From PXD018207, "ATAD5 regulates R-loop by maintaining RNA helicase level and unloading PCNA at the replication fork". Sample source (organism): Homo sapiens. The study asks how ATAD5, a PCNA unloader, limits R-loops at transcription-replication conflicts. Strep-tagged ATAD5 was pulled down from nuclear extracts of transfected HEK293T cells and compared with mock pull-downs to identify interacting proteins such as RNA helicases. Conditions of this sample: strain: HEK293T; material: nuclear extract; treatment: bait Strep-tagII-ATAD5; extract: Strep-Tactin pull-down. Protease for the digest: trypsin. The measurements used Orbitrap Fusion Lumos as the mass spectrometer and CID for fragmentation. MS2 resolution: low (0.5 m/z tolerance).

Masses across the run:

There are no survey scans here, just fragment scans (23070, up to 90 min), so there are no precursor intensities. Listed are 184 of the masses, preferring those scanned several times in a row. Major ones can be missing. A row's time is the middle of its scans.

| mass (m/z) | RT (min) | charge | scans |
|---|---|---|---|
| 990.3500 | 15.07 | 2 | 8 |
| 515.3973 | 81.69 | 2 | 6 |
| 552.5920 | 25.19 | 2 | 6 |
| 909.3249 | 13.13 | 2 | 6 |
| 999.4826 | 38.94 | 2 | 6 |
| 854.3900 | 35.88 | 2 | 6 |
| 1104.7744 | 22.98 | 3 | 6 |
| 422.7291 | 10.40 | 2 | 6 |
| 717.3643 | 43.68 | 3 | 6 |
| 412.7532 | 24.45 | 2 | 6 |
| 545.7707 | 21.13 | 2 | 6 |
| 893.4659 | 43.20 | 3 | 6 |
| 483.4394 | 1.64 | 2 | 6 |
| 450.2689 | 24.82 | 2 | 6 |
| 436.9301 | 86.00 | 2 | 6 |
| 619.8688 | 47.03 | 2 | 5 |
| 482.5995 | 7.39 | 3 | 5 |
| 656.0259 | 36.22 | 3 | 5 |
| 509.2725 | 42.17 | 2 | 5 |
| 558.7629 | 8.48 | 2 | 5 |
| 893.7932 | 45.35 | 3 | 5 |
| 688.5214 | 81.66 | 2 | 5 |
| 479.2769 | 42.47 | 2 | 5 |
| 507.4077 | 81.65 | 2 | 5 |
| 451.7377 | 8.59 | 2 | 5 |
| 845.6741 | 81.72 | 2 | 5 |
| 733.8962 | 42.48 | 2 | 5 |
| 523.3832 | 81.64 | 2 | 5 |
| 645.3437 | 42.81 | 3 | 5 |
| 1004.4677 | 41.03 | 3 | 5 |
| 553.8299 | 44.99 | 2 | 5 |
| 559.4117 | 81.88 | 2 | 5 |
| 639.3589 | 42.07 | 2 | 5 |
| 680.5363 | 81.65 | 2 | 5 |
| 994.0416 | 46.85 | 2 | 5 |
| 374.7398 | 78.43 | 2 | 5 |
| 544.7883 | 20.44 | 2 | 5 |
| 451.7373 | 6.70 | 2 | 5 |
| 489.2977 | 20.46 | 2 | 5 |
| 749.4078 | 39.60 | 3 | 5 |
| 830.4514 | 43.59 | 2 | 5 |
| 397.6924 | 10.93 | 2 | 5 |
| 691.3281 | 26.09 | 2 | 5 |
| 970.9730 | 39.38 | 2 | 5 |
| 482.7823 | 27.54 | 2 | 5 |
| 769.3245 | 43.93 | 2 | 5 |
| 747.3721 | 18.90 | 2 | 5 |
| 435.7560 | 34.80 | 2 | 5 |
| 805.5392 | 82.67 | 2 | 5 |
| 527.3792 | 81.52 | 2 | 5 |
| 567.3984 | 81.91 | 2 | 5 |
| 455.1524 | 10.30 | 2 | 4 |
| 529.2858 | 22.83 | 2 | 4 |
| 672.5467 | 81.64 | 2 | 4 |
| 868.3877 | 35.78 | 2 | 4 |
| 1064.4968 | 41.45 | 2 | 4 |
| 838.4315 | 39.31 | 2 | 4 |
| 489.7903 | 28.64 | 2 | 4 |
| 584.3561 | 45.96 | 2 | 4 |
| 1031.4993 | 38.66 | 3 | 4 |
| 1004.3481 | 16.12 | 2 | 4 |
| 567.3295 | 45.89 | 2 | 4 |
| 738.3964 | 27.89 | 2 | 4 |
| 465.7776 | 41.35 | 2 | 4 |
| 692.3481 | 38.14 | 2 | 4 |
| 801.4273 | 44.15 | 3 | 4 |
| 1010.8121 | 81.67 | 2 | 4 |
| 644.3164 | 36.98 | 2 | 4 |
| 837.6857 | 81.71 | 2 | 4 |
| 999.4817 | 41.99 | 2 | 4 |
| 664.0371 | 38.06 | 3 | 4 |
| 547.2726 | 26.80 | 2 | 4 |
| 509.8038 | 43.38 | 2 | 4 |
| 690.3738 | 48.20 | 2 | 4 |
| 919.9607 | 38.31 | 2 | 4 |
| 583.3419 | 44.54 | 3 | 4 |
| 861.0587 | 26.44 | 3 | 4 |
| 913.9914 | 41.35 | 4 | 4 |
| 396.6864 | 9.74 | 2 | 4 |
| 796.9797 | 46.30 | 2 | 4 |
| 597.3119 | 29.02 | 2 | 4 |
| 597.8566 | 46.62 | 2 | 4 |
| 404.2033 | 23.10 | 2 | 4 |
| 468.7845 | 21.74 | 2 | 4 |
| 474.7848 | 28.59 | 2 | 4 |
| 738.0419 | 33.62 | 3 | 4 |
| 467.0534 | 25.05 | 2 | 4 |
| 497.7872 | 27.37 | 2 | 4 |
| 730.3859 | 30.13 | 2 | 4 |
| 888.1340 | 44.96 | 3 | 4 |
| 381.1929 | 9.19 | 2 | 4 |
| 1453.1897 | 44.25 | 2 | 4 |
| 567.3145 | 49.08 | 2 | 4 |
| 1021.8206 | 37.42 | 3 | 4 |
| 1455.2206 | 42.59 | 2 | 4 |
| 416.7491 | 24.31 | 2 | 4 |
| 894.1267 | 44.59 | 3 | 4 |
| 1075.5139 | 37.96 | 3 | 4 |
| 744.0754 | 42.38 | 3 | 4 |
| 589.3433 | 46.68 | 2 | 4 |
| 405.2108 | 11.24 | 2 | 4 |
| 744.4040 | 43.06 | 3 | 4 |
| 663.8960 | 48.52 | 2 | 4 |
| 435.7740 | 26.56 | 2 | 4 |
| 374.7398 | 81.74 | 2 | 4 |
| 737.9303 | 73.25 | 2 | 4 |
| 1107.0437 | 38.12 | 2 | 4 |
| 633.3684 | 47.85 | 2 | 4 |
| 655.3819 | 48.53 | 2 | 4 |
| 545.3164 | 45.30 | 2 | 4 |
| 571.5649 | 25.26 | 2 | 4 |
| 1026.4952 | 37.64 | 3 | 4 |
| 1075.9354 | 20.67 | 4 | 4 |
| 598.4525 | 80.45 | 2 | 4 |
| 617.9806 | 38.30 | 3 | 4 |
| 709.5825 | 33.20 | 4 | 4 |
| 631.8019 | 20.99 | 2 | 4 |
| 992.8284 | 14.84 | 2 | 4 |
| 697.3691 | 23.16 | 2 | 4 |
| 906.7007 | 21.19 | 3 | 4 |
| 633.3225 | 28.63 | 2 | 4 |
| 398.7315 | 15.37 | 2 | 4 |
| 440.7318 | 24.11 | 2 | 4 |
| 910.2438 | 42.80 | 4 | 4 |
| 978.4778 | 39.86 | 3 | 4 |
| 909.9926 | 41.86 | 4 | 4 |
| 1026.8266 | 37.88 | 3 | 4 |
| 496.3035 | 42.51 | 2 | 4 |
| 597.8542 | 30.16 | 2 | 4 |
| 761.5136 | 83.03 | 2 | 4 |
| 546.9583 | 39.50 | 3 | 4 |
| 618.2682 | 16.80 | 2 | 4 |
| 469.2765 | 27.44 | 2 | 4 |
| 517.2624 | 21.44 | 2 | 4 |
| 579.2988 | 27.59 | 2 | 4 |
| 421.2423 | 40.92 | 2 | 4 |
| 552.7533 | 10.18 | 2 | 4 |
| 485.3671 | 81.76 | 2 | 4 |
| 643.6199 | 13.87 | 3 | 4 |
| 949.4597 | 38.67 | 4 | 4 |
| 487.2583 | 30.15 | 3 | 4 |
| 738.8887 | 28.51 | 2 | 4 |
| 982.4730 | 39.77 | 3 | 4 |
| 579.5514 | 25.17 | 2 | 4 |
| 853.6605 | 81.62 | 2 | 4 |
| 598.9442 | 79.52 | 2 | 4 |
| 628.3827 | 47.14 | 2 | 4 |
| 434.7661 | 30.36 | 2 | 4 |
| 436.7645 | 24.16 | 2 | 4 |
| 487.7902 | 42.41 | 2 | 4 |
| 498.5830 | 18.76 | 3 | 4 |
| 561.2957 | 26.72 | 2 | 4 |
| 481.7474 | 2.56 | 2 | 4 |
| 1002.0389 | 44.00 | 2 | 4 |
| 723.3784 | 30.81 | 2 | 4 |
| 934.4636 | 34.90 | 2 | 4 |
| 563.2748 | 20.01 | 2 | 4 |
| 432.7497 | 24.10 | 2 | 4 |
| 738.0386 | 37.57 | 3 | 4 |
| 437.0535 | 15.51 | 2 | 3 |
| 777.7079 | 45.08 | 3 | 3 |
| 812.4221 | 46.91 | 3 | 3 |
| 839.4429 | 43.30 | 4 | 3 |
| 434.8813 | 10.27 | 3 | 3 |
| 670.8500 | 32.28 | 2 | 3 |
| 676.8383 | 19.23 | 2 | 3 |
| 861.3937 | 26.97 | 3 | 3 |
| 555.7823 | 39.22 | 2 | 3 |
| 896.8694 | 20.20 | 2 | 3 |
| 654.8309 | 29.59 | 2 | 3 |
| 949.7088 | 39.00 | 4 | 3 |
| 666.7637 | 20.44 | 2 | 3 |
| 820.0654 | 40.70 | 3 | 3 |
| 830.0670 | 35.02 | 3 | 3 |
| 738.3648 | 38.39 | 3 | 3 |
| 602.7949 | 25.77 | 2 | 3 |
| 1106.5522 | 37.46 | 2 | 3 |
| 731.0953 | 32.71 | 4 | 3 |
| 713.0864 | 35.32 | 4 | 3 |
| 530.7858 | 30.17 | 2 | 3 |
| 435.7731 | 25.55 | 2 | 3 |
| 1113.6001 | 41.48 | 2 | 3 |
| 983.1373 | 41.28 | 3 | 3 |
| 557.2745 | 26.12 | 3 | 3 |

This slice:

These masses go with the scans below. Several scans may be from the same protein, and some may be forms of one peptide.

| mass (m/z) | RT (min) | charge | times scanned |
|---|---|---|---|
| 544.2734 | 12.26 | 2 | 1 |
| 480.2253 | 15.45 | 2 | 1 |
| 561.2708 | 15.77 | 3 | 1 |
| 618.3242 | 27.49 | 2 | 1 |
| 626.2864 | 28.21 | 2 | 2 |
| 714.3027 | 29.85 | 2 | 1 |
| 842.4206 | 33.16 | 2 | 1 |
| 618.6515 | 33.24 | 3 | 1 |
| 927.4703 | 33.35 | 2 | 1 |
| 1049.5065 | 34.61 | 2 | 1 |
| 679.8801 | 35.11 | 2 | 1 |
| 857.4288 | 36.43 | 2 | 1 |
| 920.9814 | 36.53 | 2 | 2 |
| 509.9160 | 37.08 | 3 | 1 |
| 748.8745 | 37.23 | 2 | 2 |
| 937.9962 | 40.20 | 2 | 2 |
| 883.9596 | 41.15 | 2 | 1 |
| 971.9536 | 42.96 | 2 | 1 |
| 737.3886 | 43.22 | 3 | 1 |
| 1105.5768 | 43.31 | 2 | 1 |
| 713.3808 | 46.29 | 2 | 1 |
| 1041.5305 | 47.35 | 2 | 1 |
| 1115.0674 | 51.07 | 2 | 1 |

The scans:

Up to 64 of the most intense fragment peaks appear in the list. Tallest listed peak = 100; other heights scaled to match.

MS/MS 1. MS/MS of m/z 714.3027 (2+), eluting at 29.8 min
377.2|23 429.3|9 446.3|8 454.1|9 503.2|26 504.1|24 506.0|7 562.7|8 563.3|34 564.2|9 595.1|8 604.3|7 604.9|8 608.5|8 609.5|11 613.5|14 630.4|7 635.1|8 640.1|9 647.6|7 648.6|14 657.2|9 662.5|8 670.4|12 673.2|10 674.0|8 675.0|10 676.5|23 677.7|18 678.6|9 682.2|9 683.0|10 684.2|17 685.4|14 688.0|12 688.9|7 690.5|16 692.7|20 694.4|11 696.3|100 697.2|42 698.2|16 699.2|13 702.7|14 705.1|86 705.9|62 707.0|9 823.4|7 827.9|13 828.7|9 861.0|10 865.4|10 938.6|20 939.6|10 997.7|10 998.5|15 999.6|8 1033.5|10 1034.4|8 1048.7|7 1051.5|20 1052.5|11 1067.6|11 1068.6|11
What it could be:
1. DSGTEDM[+15.9949]LWTEK (almost certain)
Assigned peaks: 377.2 [y3], 563.3 [y4], 676.5 [y5], 823.4 [y6], 938.6 [y7], 1067.6 [y8], 613.5 [y10++], 865.4 [b8], 1051.5 [b9], 604.3 [y10-H2O++], 1033.5 [b9-H2O], 705.1 [precursor-H2O++], 564.2 [y4 isotope], 939.6 [y7 isotope], 1034.4 [b9-H2O isotope], 1052.5 [b9 isotope]

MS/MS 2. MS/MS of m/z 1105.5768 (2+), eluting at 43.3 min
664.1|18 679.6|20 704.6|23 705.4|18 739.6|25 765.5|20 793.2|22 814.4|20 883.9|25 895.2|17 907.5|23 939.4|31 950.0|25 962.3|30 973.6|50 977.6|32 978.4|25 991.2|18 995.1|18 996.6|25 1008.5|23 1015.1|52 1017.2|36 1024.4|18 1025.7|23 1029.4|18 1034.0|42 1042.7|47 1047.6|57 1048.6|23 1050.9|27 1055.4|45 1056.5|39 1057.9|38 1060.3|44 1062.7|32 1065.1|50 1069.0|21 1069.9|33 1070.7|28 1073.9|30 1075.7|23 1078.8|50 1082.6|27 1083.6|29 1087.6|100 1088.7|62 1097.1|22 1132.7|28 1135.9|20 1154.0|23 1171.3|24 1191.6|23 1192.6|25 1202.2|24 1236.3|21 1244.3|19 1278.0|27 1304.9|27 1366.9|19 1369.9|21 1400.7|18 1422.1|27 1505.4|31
What it could be:
1. TDVKDFVTLLTANTC[+57.0215]DIRK (highly likely)
Assigned peaks: 977.6 [y8], 1078.8 [y9], 1191.6 [y10], 1055.4 [y18++], 1132.7 [b10], 1400.7 [b13-H2O], 1304.9 [y11 or b12]

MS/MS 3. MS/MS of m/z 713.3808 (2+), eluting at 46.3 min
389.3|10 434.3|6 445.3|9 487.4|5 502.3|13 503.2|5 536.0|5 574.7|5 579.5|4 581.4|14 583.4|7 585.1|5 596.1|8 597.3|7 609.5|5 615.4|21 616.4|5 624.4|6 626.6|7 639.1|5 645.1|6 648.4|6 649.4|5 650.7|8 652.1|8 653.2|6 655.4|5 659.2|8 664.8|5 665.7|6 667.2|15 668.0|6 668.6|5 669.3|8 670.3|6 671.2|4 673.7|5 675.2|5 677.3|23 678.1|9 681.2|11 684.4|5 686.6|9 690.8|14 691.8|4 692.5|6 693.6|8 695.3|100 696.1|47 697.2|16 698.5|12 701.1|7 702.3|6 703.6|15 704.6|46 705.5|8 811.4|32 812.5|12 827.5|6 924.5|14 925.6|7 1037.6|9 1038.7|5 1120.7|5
What it could be:
1. FIQLLTEFQMR (almost certain)
Assigned peaks: 434.3 [y3], 581.4 [y4], 811.4 [y6], 924.5 [y7], 1037.6 [y8], 583.4 [y9++], 389.3 [b3], 502.3 [b4], 615.4 [b5], 1120.7 [b9], 698.5 [b6-H2O], 827.5 [b7-H2O], 704.6 [precursor-H2O++], 503.2 [b4 isotope], 616.4 [b5 isotope], 812.5 [y6 isotope], 925.6 [y7 isotope], 1038.7 [y8 isotope]

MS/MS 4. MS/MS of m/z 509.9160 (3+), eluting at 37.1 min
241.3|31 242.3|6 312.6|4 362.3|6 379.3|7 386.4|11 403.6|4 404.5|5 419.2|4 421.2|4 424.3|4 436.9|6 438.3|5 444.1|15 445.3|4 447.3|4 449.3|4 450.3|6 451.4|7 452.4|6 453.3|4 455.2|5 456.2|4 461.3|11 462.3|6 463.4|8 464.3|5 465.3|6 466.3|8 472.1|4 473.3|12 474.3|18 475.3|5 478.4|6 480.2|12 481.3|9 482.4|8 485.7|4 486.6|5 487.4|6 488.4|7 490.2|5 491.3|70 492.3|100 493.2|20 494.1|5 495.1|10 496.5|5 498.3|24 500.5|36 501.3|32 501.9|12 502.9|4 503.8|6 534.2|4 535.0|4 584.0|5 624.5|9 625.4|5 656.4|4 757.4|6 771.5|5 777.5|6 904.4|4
What it could be:
1. DPTNDLTFYVSQK (highly likely)
Assigned peaks: 362.3 [y3], 461.3 [y4], 624.5 [y5], 771.5 [y6], 386.4 [y6++], 436.9 [y7++], 656.4 [b6], 757.4 [b7], 904.4 [b8], 625.4 [y5 isotope]

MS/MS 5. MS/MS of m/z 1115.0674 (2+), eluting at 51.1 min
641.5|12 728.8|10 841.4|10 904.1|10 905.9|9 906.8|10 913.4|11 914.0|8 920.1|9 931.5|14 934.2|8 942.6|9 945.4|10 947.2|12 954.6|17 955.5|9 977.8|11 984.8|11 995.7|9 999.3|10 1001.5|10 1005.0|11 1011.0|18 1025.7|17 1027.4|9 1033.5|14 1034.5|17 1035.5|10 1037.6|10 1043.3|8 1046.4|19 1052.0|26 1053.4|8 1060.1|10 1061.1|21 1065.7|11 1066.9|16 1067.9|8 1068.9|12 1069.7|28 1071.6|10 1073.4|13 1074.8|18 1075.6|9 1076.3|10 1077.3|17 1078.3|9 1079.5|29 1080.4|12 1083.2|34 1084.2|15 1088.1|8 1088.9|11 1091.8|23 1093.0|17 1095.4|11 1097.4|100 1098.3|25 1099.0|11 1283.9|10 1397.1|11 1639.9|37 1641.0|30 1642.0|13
What it could be:
1. TM[+15.9949]NLNPM[+15.9949]ILTNILSSPYFK (highly likely)
Assigned peaks: 641.5 [y5], 841.4 [y7], 954.6 [y8], 1639.9 [y14], 934.2 [y16++], 955.5 [y8 isotope], 1641.0 [y14 isotope]

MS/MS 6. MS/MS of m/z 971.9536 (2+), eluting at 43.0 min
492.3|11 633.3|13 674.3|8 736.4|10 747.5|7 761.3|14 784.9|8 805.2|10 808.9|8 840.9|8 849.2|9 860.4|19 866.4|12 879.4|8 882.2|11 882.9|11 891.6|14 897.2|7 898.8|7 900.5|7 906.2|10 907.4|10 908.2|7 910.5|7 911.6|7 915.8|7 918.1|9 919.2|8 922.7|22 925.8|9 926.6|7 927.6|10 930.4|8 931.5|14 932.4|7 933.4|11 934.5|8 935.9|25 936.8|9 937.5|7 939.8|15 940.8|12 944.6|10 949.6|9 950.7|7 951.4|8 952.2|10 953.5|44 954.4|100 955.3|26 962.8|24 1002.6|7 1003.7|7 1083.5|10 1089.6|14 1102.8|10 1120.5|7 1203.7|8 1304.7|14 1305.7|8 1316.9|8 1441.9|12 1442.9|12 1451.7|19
What it could be:
1. N[+0.9840]NVYFSQSAANLDNAWK (about even)
2. NN[+0.9840]VYFSQSAANLDNAWK (less likely)
Localization is not certain.
Assigned peaks under the best match: 633.3 [y5], 860.4 [y7], 931.5 [y8], 1002.6 [y9], 1089.6 [y10], 1304.7 [y12], 1451.7 [y13], 492.3 [b4], 1083.5 [b10], 932.4 [y8 isotope], 1305.7 [y12 isotope]

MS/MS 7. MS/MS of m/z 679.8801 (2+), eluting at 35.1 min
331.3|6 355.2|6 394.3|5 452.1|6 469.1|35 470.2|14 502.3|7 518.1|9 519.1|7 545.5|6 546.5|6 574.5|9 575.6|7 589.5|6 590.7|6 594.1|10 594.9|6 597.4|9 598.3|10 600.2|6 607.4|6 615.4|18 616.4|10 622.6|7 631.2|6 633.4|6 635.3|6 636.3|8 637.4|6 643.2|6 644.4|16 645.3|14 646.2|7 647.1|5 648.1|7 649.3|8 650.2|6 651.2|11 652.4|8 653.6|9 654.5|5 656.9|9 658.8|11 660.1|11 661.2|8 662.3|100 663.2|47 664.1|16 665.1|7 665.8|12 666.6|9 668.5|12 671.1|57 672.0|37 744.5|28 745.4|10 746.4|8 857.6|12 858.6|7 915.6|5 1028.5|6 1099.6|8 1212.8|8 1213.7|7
What it could be:
1. TASELIGNELAIK (almost certain)
Assigned peaks: 331.3 [y3], 744.5 [y7], 857.6 [y8], 594.1 [y11++], 502.3 [b5], 615.4 [b6], 915.6 [b9], 1028.5 [b10], 1212.8 [b12], 597.4 [b6-H2O], 644.4 [a7], 671.1 [precursor-H2O++], 745.4 [y7 isotope], 858.6 [y8 isotope], 1213.7 [b12 isotope]

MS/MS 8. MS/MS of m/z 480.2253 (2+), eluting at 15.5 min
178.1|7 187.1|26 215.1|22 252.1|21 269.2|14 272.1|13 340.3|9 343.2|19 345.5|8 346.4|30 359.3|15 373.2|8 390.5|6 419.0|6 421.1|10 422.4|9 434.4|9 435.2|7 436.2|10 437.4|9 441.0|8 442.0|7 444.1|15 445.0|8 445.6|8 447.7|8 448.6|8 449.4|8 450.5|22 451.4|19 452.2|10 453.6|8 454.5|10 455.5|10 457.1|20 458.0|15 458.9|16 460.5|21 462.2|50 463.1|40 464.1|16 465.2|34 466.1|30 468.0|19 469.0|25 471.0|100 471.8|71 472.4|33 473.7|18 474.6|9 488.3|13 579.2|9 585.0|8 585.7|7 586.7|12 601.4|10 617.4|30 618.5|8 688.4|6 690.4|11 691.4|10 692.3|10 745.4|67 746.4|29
What it could be:
1. DVGAEEPSR (almost certain)
Assigned peaks: 359.3 [y3], 488.3 [y4], 617.4 [y5], 688.4 [y6], 745.4 [y7], 373.2 [y7++], 215.1 [b2], 272.1 [b3], 343.2 [b4], 601.4 [b6], 187.1 [a2], 471.0 [precursor-H2O++], 618.5 [y5 isotope], 746.4 [y7 isotope]

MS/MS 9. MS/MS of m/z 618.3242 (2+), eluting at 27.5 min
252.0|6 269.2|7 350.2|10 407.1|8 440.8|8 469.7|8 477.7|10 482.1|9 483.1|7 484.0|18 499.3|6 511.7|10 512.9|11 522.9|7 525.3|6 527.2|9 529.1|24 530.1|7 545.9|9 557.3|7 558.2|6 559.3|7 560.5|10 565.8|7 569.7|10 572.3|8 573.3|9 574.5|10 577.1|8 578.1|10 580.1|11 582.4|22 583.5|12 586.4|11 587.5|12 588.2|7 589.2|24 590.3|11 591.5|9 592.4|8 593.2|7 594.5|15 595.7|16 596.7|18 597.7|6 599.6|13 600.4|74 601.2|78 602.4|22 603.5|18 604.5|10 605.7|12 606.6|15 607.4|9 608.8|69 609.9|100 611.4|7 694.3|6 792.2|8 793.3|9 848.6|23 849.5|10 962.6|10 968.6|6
What it could be:
1. WSNPEFSLKK (highly likely)
Assigned peaks: 962.6 [y8], 482.1 [y8++], 525.3 [y9++], 848.6 [y7 or b7]

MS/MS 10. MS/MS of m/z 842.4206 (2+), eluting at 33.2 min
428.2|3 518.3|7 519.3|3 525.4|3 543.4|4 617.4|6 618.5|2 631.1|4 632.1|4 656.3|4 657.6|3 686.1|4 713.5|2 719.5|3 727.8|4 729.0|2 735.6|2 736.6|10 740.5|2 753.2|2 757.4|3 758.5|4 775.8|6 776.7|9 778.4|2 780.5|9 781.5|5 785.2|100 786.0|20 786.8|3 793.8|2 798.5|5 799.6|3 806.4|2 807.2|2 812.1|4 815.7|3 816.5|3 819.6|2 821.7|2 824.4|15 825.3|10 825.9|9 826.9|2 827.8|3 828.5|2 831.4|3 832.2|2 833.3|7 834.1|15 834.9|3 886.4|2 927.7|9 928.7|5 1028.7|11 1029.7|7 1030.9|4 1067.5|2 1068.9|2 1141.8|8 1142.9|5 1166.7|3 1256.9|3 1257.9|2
Compared with scan 4, the neutral mass is about 156.10 Da heavier. Recurring here: that scan's b6 and b7. Shifted by that mass: scan 4's y3 to 518.3 (y4 here), y4 to 617.4 (y5 here), y5 to 780.5 (y6 here), y6 to 927.7 (y7 here).
What it could be:
1. DPTNDLTFYVSQKR (almost certain)
Assigned peaks: 518.3 [y4], 617.4 [y5], 780.5 [y6], 927.7 [y7], 1028.7 [y8], 736.6 [y12++], 785.2 [y13++], 428.2 [b4], 543.4 [b5], 656.3 [b6], 757.4 [b7], 1067.5 [b9], 1166.7 [b10], 886.4 [b8-H2O], 519.3 [y4 isotope], 618.5 [y5 isotope], 781.5 [y6 isotope], 928.7 [y7 isotope], 1029.7 [y8 isotope]

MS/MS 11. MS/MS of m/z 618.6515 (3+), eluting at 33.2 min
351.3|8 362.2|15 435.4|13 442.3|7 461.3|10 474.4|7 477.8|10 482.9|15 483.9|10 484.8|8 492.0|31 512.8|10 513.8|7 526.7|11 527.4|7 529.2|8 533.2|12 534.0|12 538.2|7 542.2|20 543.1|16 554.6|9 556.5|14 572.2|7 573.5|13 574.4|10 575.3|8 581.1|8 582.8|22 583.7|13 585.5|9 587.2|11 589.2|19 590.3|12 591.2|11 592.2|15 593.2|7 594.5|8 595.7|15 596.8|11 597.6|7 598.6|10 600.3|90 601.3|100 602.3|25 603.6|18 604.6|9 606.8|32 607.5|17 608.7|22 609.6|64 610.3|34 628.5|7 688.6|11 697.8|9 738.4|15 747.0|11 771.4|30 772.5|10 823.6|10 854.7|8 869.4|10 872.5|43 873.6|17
Against scan 4, this peptide measures about 326.21 Da heavier. Recurring here: that scan's y3, y4 and y6.
What it could be:
1. LGRDPTNDLTFYVSQK (almost certain)
Assigned peaks: 362.2 [y3], 461.3 [y4], 771.4 [y6], 872.5 [y7], 581.1 [y15+++], 442.3 [b4], 869.4 [b8], 435.4 [b8++], 492.0 [b9++], 747.0 [b13++], 854.7 [b15++], 606.8 [b11-H2O++], 772.5 [y6 isotope], 873.6 [y7 isotope]

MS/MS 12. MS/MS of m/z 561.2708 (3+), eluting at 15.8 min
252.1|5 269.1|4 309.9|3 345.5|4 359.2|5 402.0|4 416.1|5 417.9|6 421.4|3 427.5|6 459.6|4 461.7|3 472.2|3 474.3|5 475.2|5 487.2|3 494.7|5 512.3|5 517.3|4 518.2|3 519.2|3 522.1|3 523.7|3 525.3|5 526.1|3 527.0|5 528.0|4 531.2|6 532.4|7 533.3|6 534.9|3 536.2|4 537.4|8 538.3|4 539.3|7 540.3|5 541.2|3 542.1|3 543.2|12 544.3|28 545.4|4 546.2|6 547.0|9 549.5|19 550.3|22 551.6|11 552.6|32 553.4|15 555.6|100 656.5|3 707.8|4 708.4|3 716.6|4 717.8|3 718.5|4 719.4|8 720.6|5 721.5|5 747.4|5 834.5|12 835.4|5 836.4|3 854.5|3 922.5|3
What it could be:
1. QIEHQVLSSEC[+57.0215]HSK (almost certain)
Assigned peaks: 531.2 [y4], 747.4 [y6], 834.5 [y7], 555.6 [precursor-H2O+++], 835.4 [y7 isotope]

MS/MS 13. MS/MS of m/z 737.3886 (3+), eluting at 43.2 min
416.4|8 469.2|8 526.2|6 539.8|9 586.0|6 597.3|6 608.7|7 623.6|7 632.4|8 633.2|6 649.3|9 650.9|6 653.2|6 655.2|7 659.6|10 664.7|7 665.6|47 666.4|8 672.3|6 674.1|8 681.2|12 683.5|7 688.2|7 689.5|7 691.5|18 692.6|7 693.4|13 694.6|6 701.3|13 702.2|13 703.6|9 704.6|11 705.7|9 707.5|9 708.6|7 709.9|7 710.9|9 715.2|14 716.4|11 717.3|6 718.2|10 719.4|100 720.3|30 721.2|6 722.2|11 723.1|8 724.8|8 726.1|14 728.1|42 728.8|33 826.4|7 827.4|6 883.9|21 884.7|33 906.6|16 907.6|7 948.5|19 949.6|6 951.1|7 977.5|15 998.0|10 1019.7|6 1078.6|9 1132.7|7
The same neutral mass as scan 2, in a different charge state and at about the same time. Shared peaks include scan 2's b10, y8 and y9.
What it could be:
1. TDVKDFVTLLTANTC[+57.0215]DIRK (almost certain)
Assigned peaks: 416.4 [y3], 691.5 [y5], 977.5 [y8], 1078.6 [y9], 539.8 [y9++], 703.6 [y12++], 948.5 [y16++], 998.0 [y17++], 665.6 [y17+++], 1019.7 [b9], 1132.7 [b10], 709.9 [b13++], 689.5 [b6-NH3], 906.6 [y7 or b8], 692.6 [y5 isotope]

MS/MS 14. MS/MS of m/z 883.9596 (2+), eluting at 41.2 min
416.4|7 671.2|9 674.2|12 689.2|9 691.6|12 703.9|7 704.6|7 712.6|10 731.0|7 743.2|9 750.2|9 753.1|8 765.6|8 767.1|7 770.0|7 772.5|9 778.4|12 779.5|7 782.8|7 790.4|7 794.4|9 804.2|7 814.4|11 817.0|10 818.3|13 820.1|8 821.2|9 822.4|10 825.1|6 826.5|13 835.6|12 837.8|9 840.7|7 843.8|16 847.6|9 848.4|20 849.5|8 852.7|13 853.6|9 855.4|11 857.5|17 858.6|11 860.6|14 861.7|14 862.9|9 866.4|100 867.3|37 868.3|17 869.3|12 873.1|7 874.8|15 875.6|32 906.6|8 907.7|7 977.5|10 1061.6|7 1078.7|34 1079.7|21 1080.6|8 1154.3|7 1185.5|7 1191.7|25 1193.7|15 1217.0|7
Relative to scan 2, the neutral mass is about 443.23 Da lighter. Shared peaks include that scan's y8, y9 and y10.
What it could be:
1. DFVTLLTANTC[+57.0215]DIRK (almost certain)
Assigned peaks: 416.4 [y3], 691.6 [y5], 906.6 [y7], 977.5 [y8], 1078.7 [y9], 1191.7 [y10], 753.1 [y13++], 1061.6 [y9-NH3], 772.5 [b7-H2O], 843.8 [b8-H2O], 1079.7 [y9 isotope]

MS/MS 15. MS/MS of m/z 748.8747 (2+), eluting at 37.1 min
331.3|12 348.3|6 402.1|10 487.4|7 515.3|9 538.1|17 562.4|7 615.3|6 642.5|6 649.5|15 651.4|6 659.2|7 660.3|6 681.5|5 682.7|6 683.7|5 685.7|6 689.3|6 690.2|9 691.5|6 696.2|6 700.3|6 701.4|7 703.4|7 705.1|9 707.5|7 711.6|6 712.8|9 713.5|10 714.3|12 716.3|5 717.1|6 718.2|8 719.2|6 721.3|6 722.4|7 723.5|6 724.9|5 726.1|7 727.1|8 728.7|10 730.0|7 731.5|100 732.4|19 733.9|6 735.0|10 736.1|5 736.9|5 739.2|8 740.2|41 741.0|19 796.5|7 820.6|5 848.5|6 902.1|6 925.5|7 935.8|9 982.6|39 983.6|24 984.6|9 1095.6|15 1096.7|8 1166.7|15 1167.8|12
What it could be:
1. C[+57.0215]GIALGEFSTLNSK (almost certain)
Assigned peaks: 348.3 [y3], 562.4 [y5], 649.5 [y6], 796.5 [y7], 925.5 [y8], 982.6 [y9], 1095.6 [y10], 1166.7 [y11], 331.3 [b3], 402.1 [b4], 515.3 [b5], 701.4 [b7], 848.5 [b8], 935.8 [b9], 487.4 [a5], 740.2 [precursor-H2O++], 983.6 [y9 isotope], 1096.7 [y10 isotope], 1167.8 [y11 isotope]

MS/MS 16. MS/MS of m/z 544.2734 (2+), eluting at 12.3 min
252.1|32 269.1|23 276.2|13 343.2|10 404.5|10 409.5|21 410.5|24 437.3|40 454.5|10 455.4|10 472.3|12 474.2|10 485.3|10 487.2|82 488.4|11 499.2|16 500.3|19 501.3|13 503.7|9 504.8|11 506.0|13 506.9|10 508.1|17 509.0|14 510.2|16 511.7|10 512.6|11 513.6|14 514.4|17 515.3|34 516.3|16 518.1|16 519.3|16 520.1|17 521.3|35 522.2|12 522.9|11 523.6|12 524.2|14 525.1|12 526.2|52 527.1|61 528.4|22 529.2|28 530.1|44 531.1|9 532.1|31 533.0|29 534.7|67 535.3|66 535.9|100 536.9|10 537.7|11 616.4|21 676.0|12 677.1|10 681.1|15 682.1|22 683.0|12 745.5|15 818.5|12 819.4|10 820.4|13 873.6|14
Against scan 8, the neutral mass is about 128.10 Da heavier. Shared peaks include scan 8's b4. Moved by the same mass, divided by the ion's charge: scan 8's y3 to 487.2 (y4 here), y4 to 616.4 (y5 here), y5 to 745.5 (y6 here), y7 to 873.6 (y8 here), y7++ to 437.3 (y8++ here).
What it could be:
1. DVGAEEPSRK (highly likely)
Assigned peaks: 487.2 [y4], 616.4 [y5], 745.5 [y6], 873.6 [y8], 437.3 [y8++], 343.2 [b4], 472.3 [b5], 535.3 [precursor-H2O++]

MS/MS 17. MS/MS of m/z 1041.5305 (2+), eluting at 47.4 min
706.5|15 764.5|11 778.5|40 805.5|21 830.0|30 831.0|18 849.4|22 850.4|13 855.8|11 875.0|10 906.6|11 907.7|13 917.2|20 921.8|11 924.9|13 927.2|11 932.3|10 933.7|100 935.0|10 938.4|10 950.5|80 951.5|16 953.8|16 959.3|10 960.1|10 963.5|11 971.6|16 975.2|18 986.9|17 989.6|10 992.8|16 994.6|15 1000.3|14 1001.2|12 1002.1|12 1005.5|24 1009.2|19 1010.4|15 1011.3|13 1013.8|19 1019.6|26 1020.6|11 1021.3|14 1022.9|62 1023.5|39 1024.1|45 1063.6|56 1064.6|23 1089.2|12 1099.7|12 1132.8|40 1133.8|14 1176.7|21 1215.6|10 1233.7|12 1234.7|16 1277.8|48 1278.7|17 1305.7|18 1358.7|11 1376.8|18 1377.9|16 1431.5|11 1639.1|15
Relative to scan 2, this peptide measures about 128.09 Da lighter. The peaks in common include scan 2's b10. Moved by the same mass: that scan's y8 to 849.4 (y7 here), y9 to 950.5 (y8 here), y10 to 1063.6 (y9 here).
What it could be:
1. TDVKDFVTLLTANTC[+57.0215]DIR (almost certain)
Assigned peaks: 778.5 [y6], 849.4 [y7], 950.5 [y8], 1063.6 [y9], 1176.7 [y10], 1277.8 [y11], 1376.8 [y12], 933.7 [y16++], 706.5 [b6], 805.5 [b7], 906.6 [b8], 1019.6 [b9], 1132.8 [b10], 1233.7 [b11], 1358.7 [y12-H2O], 850.4 [y7 isotope], 951.5 [y8 isotope], 1020.6 [b9 isotope], 1064.6 [y9 isotope], 1133.8 [b10 isotope], 1278.7 [y11 isotope], 1377.9 [y12 isotope]

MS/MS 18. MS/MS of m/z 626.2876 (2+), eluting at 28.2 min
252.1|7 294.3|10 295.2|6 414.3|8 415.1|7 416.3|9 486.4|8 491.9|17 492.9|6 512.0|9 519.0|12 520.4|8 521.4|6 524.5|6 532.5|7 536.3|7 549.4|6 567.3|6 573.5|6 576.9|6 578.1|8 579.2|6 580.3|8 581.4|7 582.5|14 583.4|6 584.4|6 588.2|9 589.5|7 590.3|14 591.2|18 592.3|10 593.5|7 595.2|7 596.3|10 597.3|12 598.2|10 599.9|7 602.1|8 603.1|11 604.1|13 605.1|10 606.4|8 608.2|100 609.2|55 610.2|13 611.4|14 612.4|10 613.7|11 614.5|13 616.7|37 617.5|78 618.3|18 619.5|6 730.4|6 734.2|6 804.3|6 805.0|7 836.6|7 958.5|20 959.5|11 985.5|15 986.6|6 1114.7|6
What it could be:
1. HEDFSGGIDFK (almost certain)
Assigned peaks: 294.3 [y2], 985.5 [y9], 1114.7 [y10], 730.4 [b7], 958.5 [b9], 617.5 [precursor-H2O++], 959.5 [b9 isotope], 986.6 [y9 isotope]

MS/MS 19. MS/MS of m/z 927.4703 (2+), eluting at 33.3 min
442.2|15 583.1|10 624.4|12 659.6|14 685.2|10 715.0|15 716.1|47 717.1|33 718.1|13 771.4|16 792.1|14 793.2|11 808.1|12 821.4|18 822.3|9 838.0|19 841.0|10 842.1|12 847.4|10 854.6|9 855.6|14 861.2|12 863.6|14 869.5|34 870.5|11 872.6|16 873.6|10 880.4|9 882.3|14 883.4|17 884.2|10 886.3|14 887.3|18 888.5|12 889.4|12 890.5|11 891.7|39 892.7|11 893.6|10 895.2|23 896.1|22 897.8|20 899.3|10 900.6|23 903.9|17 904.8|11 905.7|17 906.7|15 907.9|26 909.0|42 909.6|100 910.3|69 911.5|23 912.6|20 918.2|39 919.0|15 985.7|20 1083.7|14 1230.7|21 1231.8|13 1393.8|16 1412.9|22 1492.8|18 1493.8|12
Same neutral mass as scan 11, at another charge and at about the same time. The peaks in common include that scan's b4, b8, y6 and y7.
What it could be:
1. LGRDPTNDLTFYVSQK (almost certain)
Assigned peaks: 624.4 [y5], 771.4 [y6], 872.6 [y7], 985.7 [y8], 1412.9 [y12], 442.2 [b4], 869.5 [b8], 1083.7 [b10], 1230.7 [b11], 1393.8 [b12], 1492.8 [b13], 854.6 [b15++ or y7-H2O], 918.2 [precursor-H2O++], 870.5 [b8 isotope], 873.6 [y7 isotope], 1231.8 [b11 isotope], 1493.8 [b13 isotope]

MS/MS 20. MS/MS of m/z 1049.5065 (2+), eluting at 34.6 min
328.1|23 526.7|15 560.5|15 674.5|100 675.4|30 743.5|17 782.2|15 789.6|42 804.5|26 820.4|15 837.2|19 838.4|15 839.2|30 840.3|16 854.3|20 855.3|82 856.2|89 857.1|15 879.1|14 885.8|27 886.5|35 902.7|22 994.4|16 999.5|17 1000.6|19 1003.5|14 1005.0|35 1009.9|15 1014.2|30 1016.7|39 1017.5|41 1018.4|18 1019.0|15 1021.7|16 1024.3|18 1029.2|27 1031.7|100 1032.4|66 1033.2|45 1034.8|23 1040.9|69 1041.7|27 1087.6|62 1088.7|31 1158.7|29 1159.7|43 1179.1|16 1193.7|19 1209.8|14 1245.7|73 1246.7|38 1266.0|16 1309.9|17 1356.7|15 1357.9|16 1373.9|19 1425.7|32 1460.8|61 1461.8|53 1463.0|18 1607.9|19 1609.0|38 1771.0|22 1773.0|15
What it could be:
1. NNVYFSQSAANLDNAWKR (almost certain)
Assigned peaks: 560.5 [y4], 674.5 [y5], 789.6 [y6], 902.7 [y7], 1016.7 [y8], 1087.6 [y9], 1158.7 [y10], 1245.7 [y11], 1373.9 [y12], 1460.8 [y13], 1607.9 [y14], 804.5 [y14++], 1771.0 [y15], 328.1 [b3], 999.5 [y8-NH3], 1356.7 [y12-NH3], 994.4 [b9-NH3], 1040.9 [precursor-H2O++], 675.4 [y5 isotope], 1088.7 [y9 isotope], 1246.7 [y11 isotope], 1461.8 [y13 isotope]

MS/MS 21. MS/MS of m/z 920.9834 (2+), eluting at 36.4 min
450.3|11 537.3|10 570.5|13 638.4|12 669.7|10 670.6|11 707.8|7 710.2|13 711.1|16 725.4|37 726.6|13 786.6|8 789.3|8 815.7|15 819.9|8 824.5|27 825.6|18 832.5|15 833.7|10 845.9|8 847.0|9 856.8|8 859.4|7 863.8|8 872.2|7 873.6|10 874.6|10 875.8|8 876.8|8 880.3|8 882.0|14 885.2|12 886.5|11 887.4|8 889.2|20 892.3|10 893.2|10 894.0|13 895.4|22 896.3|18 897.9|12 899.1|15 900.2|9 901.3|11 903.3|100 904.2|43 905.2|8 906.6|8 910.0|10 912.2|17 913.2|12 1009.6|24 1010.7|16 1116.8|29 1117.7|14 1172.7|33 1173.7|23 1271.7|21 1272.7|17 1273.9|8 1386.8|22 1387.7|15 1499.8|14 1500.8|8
What it could be:
1. KAAALDVYNAVSTSFQR (almost certain)
Assigned peaks: 450.3 [y3], 537.3 [y4], 638.4 [y5], 725.4 [y6], 824.5 [y7], 895.4 [y8], 1009.6 [y9], 1172.7 [y10], 1271.7 [y11], 1386.8 [y12], 1499.8 [y13], 570.5 [b6], 669.7 [b7], 832.5 [b8], 1116.8 [b11], 912.2 [precursor-H2O++], 825.6 [y7 isotope], 1010.7 [y9 isotope], 1117.7 [b11 isotope], 1173.7 [y10 isotope], 1272.7 [y11 isotope], 1387.7 [y12 isotope], 1500.8 [y13 isotope]

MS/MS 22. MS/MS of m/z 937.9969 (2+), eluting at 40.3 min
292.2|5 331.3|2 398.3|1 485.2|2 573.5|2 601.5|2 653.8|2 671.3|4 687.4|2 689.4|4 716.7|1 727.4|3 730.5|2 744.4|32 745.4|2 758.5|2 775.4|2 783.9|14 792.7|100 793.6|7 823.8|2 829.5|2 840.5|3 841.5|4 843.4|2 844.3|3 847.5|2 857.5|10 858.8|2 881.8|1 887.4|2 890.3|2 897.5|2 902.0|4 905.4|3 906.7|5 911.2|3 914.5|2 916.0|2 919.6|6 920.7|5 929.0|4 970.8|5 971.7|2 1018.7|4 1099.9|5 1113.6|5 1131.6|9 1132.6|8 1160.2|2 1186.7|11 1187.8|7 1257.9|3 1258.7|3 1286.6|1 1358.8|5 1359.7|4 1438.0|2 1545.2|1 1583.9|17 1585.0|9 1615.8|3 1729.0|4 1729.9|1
Compared with scan 7, the neutral mass is about 516.23 Da heavier. Shared peaks include that scan's y3, y7 and y8. Moved by the same mass: scan 7's b5 to 1018.7 (b9 here), b6 to 1131.6 (b10 here), b12 to 1729.0 (b16 here).
What it could be:
1. YQPQTASELIGNELAIK (almost certain)
Assigned peaks: 331.3 [y3], 573.5 [y5], 744.4 [y7], 857.5 [y8], 970.8 [y9], 1186.7 [y11], 1257.9 [y12], 1358.8 [y13], 1583.9 [y15], 792.7 [y15++], 292.2 [b2], 689.4 [b6], 905.4 [b8], 1018.7 [b9], 1131.6 [b10], 1615.8 [b15], 1729.0 [b16], 727.4 [y7-NH3], 840.5 [y8-NH3], 671.3 [b6-H2O], 758.5 [b7-H2O], 887.4 [b8-H2O], 1113.6 [b10-H2O], 783.9 [y15-H2O++ or y15-NH3++], 929.0 [precursor-H2O++], 745.4 [y7 isotope], 971.7 [y9 isotope], 1132.6 [b10 isotope], 1187.8 [y11 isotope], 1258.7 [y12 isotope], 1359.7 [y13 isotope], 1585.0 [y15 isotope], 1729.9 [b16 isotope]

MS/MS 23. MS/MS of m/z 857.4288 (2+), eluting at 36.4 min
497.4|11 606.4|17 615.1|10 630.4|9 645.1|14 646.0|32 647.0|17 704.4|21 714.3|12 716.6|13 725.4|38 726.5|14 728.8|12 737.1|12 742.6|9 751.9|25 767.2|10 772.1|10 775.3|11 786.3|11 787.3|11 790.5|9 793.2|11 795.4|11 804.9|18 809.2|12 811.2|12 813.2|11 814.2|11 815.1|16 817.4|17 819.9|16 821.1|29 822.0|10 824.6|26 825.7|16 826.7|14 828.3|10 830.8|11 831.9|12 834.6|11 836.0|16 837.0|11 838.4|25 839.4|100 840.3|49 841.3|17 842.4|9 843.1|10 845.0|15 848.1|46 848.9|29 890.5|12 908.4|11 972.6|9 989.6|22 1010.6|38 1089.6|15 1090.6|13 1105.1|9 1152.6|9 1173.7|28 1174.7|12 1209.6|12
Against scan 21, this peptide measures about 127.11 Da lighter. Recurring here: that scan's y6 and y7. Moved by the same mass: scan 21's b11 to 989.6 (b10 here).
What it could be:
1. AAALDVYN[+0.9840]AVSTSFQR (about even)
Assigned peaks: 725.4 [y6], 824.6 [y7], 1010.6 [y9], 1173.7 [y10], 704.4 [b7], 890.5 [b9], 989.6 [b10], 972.6 [b10-NH3], 848.1 [precursor-H2O++], 726.5 [y6 isotope], 825.7 [y7 isotope], 1174.7 [y10 isotope]

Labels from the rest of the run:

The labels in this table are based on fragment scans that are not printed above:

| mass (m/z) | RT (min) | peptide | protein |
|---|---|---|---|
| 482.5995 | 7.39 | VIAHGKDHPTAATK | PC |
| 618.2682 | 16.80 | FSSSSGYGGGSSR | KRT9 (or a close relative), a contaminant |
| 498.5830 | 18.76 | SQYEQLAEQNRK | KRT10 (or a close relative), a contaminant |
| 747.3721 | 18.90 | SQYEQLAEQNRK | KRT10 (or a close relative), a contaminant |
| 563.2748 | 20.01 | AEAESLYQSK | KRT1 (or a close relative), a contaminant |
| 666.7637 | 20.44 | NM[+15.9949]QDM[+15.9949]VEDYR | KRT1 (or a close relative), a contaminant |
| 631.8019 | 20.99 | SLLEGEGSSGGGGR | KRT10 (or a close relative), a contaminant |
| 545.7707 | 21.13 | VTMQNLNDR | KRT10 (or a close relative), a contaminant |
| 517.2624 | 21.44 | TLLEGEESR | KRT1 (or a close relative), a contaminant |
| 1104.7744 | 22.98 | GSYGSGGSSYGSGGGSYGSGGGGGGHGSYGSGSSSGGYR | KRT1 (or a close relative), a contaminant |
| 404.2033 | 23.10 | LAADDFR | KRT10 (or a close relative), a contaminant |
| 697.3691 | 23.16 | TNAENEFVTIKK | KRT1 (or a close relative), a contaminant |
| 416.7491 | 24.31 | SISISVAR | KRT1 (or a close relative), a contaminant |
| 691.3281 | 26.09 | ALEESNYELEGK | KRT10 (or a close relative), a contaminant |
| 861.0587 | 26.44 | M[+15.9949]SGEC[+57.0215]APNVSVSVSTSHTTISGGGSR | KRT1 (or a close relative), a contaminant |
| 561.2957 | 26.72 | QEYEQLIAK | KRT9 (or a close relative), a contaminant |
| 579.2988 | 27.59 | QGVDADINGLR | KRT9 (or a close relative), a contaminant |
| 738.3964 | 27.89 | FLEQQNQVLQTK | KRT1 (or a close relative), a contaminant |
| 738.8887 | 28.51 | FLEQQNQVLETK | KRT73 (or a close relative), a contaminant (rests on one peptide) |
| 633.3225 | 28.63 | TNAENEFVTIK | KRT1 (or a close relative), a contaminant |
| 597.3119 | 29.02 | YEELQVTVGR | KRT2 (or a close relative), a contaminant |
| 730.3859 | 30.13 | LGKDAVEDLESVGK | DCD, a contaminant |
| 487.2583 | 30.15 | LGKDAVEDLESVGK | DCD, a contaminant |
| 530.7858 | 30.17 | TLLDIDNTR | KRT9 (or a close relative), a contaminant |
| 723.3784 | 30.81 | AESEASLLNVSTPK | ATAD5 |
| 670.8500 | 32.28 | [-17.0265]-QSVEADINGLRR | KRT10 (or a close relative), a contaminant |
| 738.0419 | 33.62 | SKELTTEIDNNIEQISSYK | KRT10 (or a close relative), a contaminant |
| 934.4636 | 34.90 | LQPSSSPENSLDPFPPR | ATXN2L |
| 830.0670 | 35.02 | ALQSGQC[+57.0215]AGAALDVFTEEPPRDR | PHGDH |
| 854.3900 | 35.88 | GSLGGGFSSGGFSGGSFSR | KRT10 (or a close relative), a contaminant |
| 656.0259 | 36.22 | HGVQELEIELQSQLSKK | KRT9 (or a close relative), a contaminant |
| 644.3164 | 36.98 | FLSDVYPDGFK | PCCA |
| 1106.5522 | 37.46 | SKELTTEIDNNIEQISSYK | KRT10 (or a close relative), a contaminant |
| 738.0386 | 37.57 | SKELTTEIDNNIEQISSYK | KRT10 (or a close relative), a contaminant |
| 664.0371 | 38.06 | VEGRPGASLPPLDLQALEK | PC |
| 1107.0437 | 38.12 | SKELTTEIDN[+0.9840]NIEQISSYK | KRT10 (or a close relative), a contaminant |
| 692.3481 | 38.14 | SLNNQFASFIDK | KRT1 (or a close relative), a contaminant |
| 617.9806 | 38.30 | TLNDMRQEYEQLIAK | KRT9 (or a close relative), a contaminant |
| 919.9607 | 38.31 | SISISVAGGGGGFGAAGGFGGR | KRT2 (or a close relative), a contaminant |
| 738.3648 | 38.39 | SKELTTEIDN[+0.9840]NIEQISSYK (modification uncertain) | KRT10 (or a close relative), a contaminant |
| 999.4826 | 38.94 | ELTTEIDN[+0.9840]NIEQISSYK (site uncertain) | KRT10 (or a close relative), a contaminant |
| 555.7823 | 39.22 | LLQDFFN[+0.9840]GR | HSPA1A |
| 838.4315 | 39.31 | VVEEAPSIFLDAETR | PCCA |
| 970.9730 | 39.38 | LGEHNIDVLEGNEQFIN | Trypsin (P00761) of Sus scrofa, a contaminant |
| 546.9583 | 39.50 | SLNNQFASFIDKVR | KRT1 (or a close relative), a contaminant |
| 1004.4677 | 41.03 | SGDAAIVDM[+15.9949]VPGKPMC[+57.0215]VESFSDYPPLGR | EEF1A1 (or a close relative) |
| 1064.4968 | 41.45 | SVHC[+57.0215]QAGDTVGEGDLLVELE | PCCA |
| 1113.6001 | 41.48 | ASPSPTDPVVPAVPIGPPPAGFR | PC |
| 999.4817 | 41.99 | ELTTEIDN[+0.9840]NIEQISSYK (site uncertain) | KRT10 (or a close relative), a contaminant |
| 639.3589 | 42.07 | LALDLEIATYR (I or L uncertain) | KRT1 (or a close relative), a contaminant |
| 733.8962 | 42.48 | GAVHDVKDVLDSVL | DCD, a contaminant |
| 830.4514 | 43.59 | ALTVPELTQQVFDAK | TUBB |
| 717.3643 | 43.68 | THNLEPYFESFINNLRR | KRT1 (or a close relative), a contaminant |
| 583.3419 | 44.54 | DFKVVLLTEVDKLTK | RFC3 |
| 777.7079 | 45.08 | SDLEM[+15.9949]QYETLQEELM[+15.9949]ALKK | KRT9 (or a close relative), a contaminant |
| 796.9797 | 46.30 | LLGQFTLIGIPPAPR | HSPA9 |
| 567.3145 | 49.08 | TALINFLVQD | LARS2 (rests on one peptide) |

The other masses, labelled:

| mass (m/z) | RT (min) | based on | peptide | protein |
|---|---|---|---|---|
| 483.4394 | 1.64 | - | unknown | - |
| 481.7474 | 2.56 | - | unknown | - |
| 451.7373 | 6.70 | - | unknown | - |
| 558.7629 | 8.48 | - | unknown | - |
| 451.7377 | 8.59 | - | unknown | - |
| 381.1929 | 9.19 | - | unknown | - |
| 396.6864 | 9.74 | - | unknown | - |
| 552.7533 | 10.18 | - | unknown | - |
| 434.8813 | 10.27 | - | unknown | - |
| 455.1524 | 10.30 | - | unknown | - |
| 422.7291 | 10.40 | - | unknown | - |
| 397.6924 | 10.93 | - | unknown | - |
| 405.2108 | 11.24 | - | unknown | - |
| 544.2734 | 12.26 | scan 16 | DVGAEEPSRK | ATAD5 |
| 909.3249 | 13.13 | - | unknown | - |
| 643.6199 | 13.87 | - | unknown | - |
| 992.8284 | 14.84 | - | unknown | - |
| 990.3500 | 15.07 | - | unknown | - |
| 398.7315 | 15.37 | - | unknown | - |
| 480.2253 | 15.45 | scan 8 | DVGAEEPSR | ATAD5 |
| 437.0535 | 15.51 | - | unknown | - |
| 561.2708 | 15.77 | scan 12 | QIEHQVLSSEC[+57.0215]HSK | ATAD5 |
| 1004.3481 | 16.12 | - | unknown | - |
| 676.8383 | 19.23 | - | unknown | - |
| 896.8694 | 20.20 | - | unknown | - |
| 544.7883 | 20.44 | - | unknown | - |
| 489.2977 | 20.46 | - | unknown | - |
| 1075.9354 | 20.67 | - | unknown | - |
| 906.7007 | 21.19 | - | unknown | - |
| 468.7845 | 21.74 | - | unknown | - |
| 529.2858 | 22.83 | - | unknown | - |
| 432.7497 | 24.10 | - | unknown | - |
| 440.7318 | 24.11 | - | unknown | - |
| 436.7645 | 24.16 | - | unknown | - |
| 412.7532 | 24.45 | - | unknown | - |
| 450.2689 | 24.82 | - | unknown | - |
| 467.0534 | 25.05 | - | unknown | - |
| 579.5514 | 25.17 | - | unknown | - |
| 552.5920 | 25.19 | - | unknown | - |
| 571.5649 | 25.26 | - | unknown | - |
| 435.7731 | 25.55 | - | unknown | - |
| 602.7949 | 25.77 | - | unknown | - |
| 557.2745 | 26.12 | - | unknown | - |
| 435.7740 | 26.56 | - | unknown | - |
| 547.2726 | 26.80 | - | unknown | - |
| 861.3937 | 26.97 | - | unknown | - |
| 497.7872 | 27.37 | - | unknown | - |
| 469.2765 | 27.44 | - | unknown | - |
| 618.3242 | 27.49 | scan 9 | WSNPEFSLKK | ATAD5 |
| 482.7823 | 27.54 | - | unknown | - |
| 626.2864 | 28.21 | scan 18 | HEDFSGGIDFK | ATAD5 |
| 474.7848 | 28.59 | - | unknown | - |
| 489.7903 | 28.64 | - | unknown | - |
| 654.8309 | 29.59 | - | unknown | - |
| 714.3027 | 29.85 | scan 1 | DSGTEDM[+15.9949]LWTEK | ATAD5 |
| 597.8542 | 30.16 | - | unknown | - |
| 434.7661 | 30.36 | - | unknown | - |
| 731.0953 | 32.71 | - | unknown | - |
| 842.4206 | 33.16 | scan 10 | DPTNDLTFYVSQKR | ATAD5 |
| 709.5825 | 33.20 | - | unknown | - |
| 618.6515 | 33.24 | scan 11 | LGRDPTNDLTFYVSQK | ATAD5 |
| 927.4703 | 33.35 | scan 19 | LGRDPTNDLTFYVSQK | ATAD5 |
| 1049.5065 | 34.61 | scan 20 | NNVYFSQSAANLDNAWKR | ATAD5 |
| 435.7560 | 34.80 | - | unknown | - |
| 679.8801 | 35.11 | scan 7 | TASELIGNELAIK | ATAD5 |
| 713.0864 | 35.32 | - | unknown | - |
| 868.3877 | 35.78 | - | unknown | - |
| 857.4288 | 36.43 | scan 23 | AAALDVYN[+0.9840]AVSTSFQR (uncertain) | ATAD5, if the peptide is right |
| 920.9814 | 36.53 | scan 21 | KAAALDVYNAVSTSFQR | ATAD5 |
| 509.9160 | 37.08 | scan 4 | DPTNDLTFYVSQK | ATAD5 |
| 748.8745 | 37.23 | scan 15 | C[+57.0215]GIALGEFSTLNSK | ATAD5 |
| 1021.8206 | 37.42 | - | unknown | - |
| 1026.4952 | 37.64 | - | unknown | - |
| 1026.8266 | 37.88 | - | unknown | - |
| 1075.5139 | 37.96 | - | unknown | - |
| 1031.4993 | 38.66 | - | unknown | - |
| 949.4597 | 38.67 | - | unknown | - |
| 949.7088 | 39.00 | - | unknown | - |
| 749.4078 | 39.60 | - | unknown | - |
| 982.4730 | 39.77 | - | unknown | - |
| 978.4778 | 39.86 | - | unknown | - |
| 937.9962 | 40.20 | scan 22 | YQPQTASELIGNELAIK | ATAD5 |
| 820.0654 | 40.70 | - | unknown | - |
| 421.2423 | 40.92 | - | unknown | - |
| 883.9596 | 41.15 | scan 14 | DFVTLLTANTC[+57.0215]DIRK | ATAD5 |
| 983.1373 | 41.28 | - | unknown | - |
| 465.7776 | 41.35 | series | likely a PEG-type polymer or detergent, one of a series 44.026 Da apart in neutral mass | - |
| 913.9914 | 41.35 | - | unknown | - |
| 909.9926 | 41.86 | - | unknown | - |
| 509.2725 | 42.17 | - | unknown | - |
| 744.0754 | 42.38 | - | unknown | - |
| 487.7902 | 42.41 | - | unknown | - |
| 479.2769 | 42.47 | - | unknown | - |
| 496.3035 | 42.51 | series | likely a PEG-type polymer or detergent, one of a series 44.026 Da apart in neutral mass | - |
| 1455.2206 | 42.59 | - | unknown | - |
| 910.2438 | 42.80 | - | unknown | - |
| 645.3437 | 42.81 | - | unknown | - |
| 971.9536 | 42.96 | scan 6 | N[+0.9840]NVYFSQSAANLDNAWK (site uncertain) | ATAD5 |
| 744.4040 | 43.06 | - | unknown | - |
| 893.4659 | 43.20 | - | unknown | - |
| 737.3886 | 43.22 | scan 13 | TDVKDFVTLLTANTC[+57.0215]DIRK | ATAD5 |
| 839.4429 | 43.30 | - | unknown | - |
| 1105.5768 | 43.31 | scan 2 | TDVKDFVTLLTANTC[+57.0215]DIRK | ATAD5 |
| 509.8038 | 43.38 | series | likely a PEG-type polymer or detergent, one of a series 44.026 Da apart in neutral mass | - |
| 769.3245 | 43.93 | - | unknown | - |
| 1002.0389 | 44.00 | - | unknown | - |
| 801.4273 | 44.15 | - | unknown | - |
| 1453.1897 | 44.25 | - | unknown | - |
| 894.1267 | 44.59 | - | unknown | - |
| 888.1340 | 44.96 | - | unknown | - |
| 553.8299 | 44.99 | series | likely a PEG-type polymer or detergent, one of a series 44.026 Da apart in neutral mass | - |
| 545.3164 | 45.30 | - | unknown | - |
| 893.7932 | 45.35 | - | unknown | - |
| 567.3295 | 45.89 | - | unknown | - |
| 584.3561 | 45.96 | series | likely a PEG-type polymer or detergent, one of a series 44.026 Da apart in neutral mass | - |
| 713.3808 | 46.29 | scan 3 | FIQLLTEFQMR | ATAD5 |
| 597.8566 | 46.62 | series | likely a PEG-type polymer or detergent, one of a series 44.026 Da apart in neutral mass | - |
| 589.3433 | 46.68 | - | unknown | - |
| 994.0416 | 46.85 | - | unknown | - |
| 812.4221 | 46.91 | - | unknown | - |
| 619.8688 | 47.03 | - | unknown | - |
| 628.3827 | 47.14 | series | likely a PEG-type polymer or detergent, one of a series 44.026 Da apart in neutral mass | - |
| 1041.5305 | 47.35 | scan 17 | TDVKDFVTLLTANTC[+57.0215]DIR | ATAD5 |
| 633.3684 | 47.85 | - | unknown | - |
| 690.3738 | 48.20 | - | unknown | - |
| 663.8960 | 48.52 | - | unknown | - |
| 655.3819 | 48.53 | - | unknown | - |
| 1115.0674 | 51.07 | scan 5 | TM[+15.9949]NLNPM[+15.9949]ILTNILSSPYFK | PRPF38B |
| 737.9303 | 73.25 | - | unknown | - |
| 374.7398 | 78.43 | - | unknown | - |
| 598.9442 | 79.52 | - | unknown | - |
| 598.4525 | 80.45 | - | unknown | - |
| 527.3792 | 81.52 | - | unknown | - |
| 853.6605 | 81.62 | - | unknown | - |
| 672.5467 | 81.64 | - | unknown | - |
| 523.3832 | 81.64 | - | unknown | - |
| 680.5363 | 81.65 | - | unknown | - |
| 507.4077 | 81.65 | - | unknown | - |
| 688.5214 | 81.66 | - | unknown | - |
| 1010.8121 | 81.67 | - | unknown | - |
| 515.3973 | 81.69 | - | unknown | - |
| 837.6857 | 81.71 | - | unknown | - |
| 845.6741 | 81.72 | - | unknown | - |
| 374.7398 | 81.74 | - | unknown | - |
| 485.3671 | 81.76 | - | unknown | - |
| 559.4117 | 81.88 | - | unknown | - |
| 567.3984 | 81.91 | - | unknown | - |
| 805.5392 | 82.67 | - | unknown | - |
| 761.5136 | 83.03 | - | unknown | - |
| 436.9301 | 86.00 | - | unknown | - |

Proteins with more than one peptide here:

- Scans 1, 2, 3, 4, 6, 7, 8, 9, 10, 11, 12, 13, 14, 15, 16, 17, 18, 19, 20, 21 and 22: 19 peptides of ATPase family AAA domain-containing protein 5 (ATAD5, Q96QE3). These scans cover residues 853-869, 909-922, 953-962, 971-984, 1046-1074, 1103-1113, 1287-1296, 1377-1395, 1492-1502 and 1737-1771 of its 1844 residues. Scan 23 may belong here too.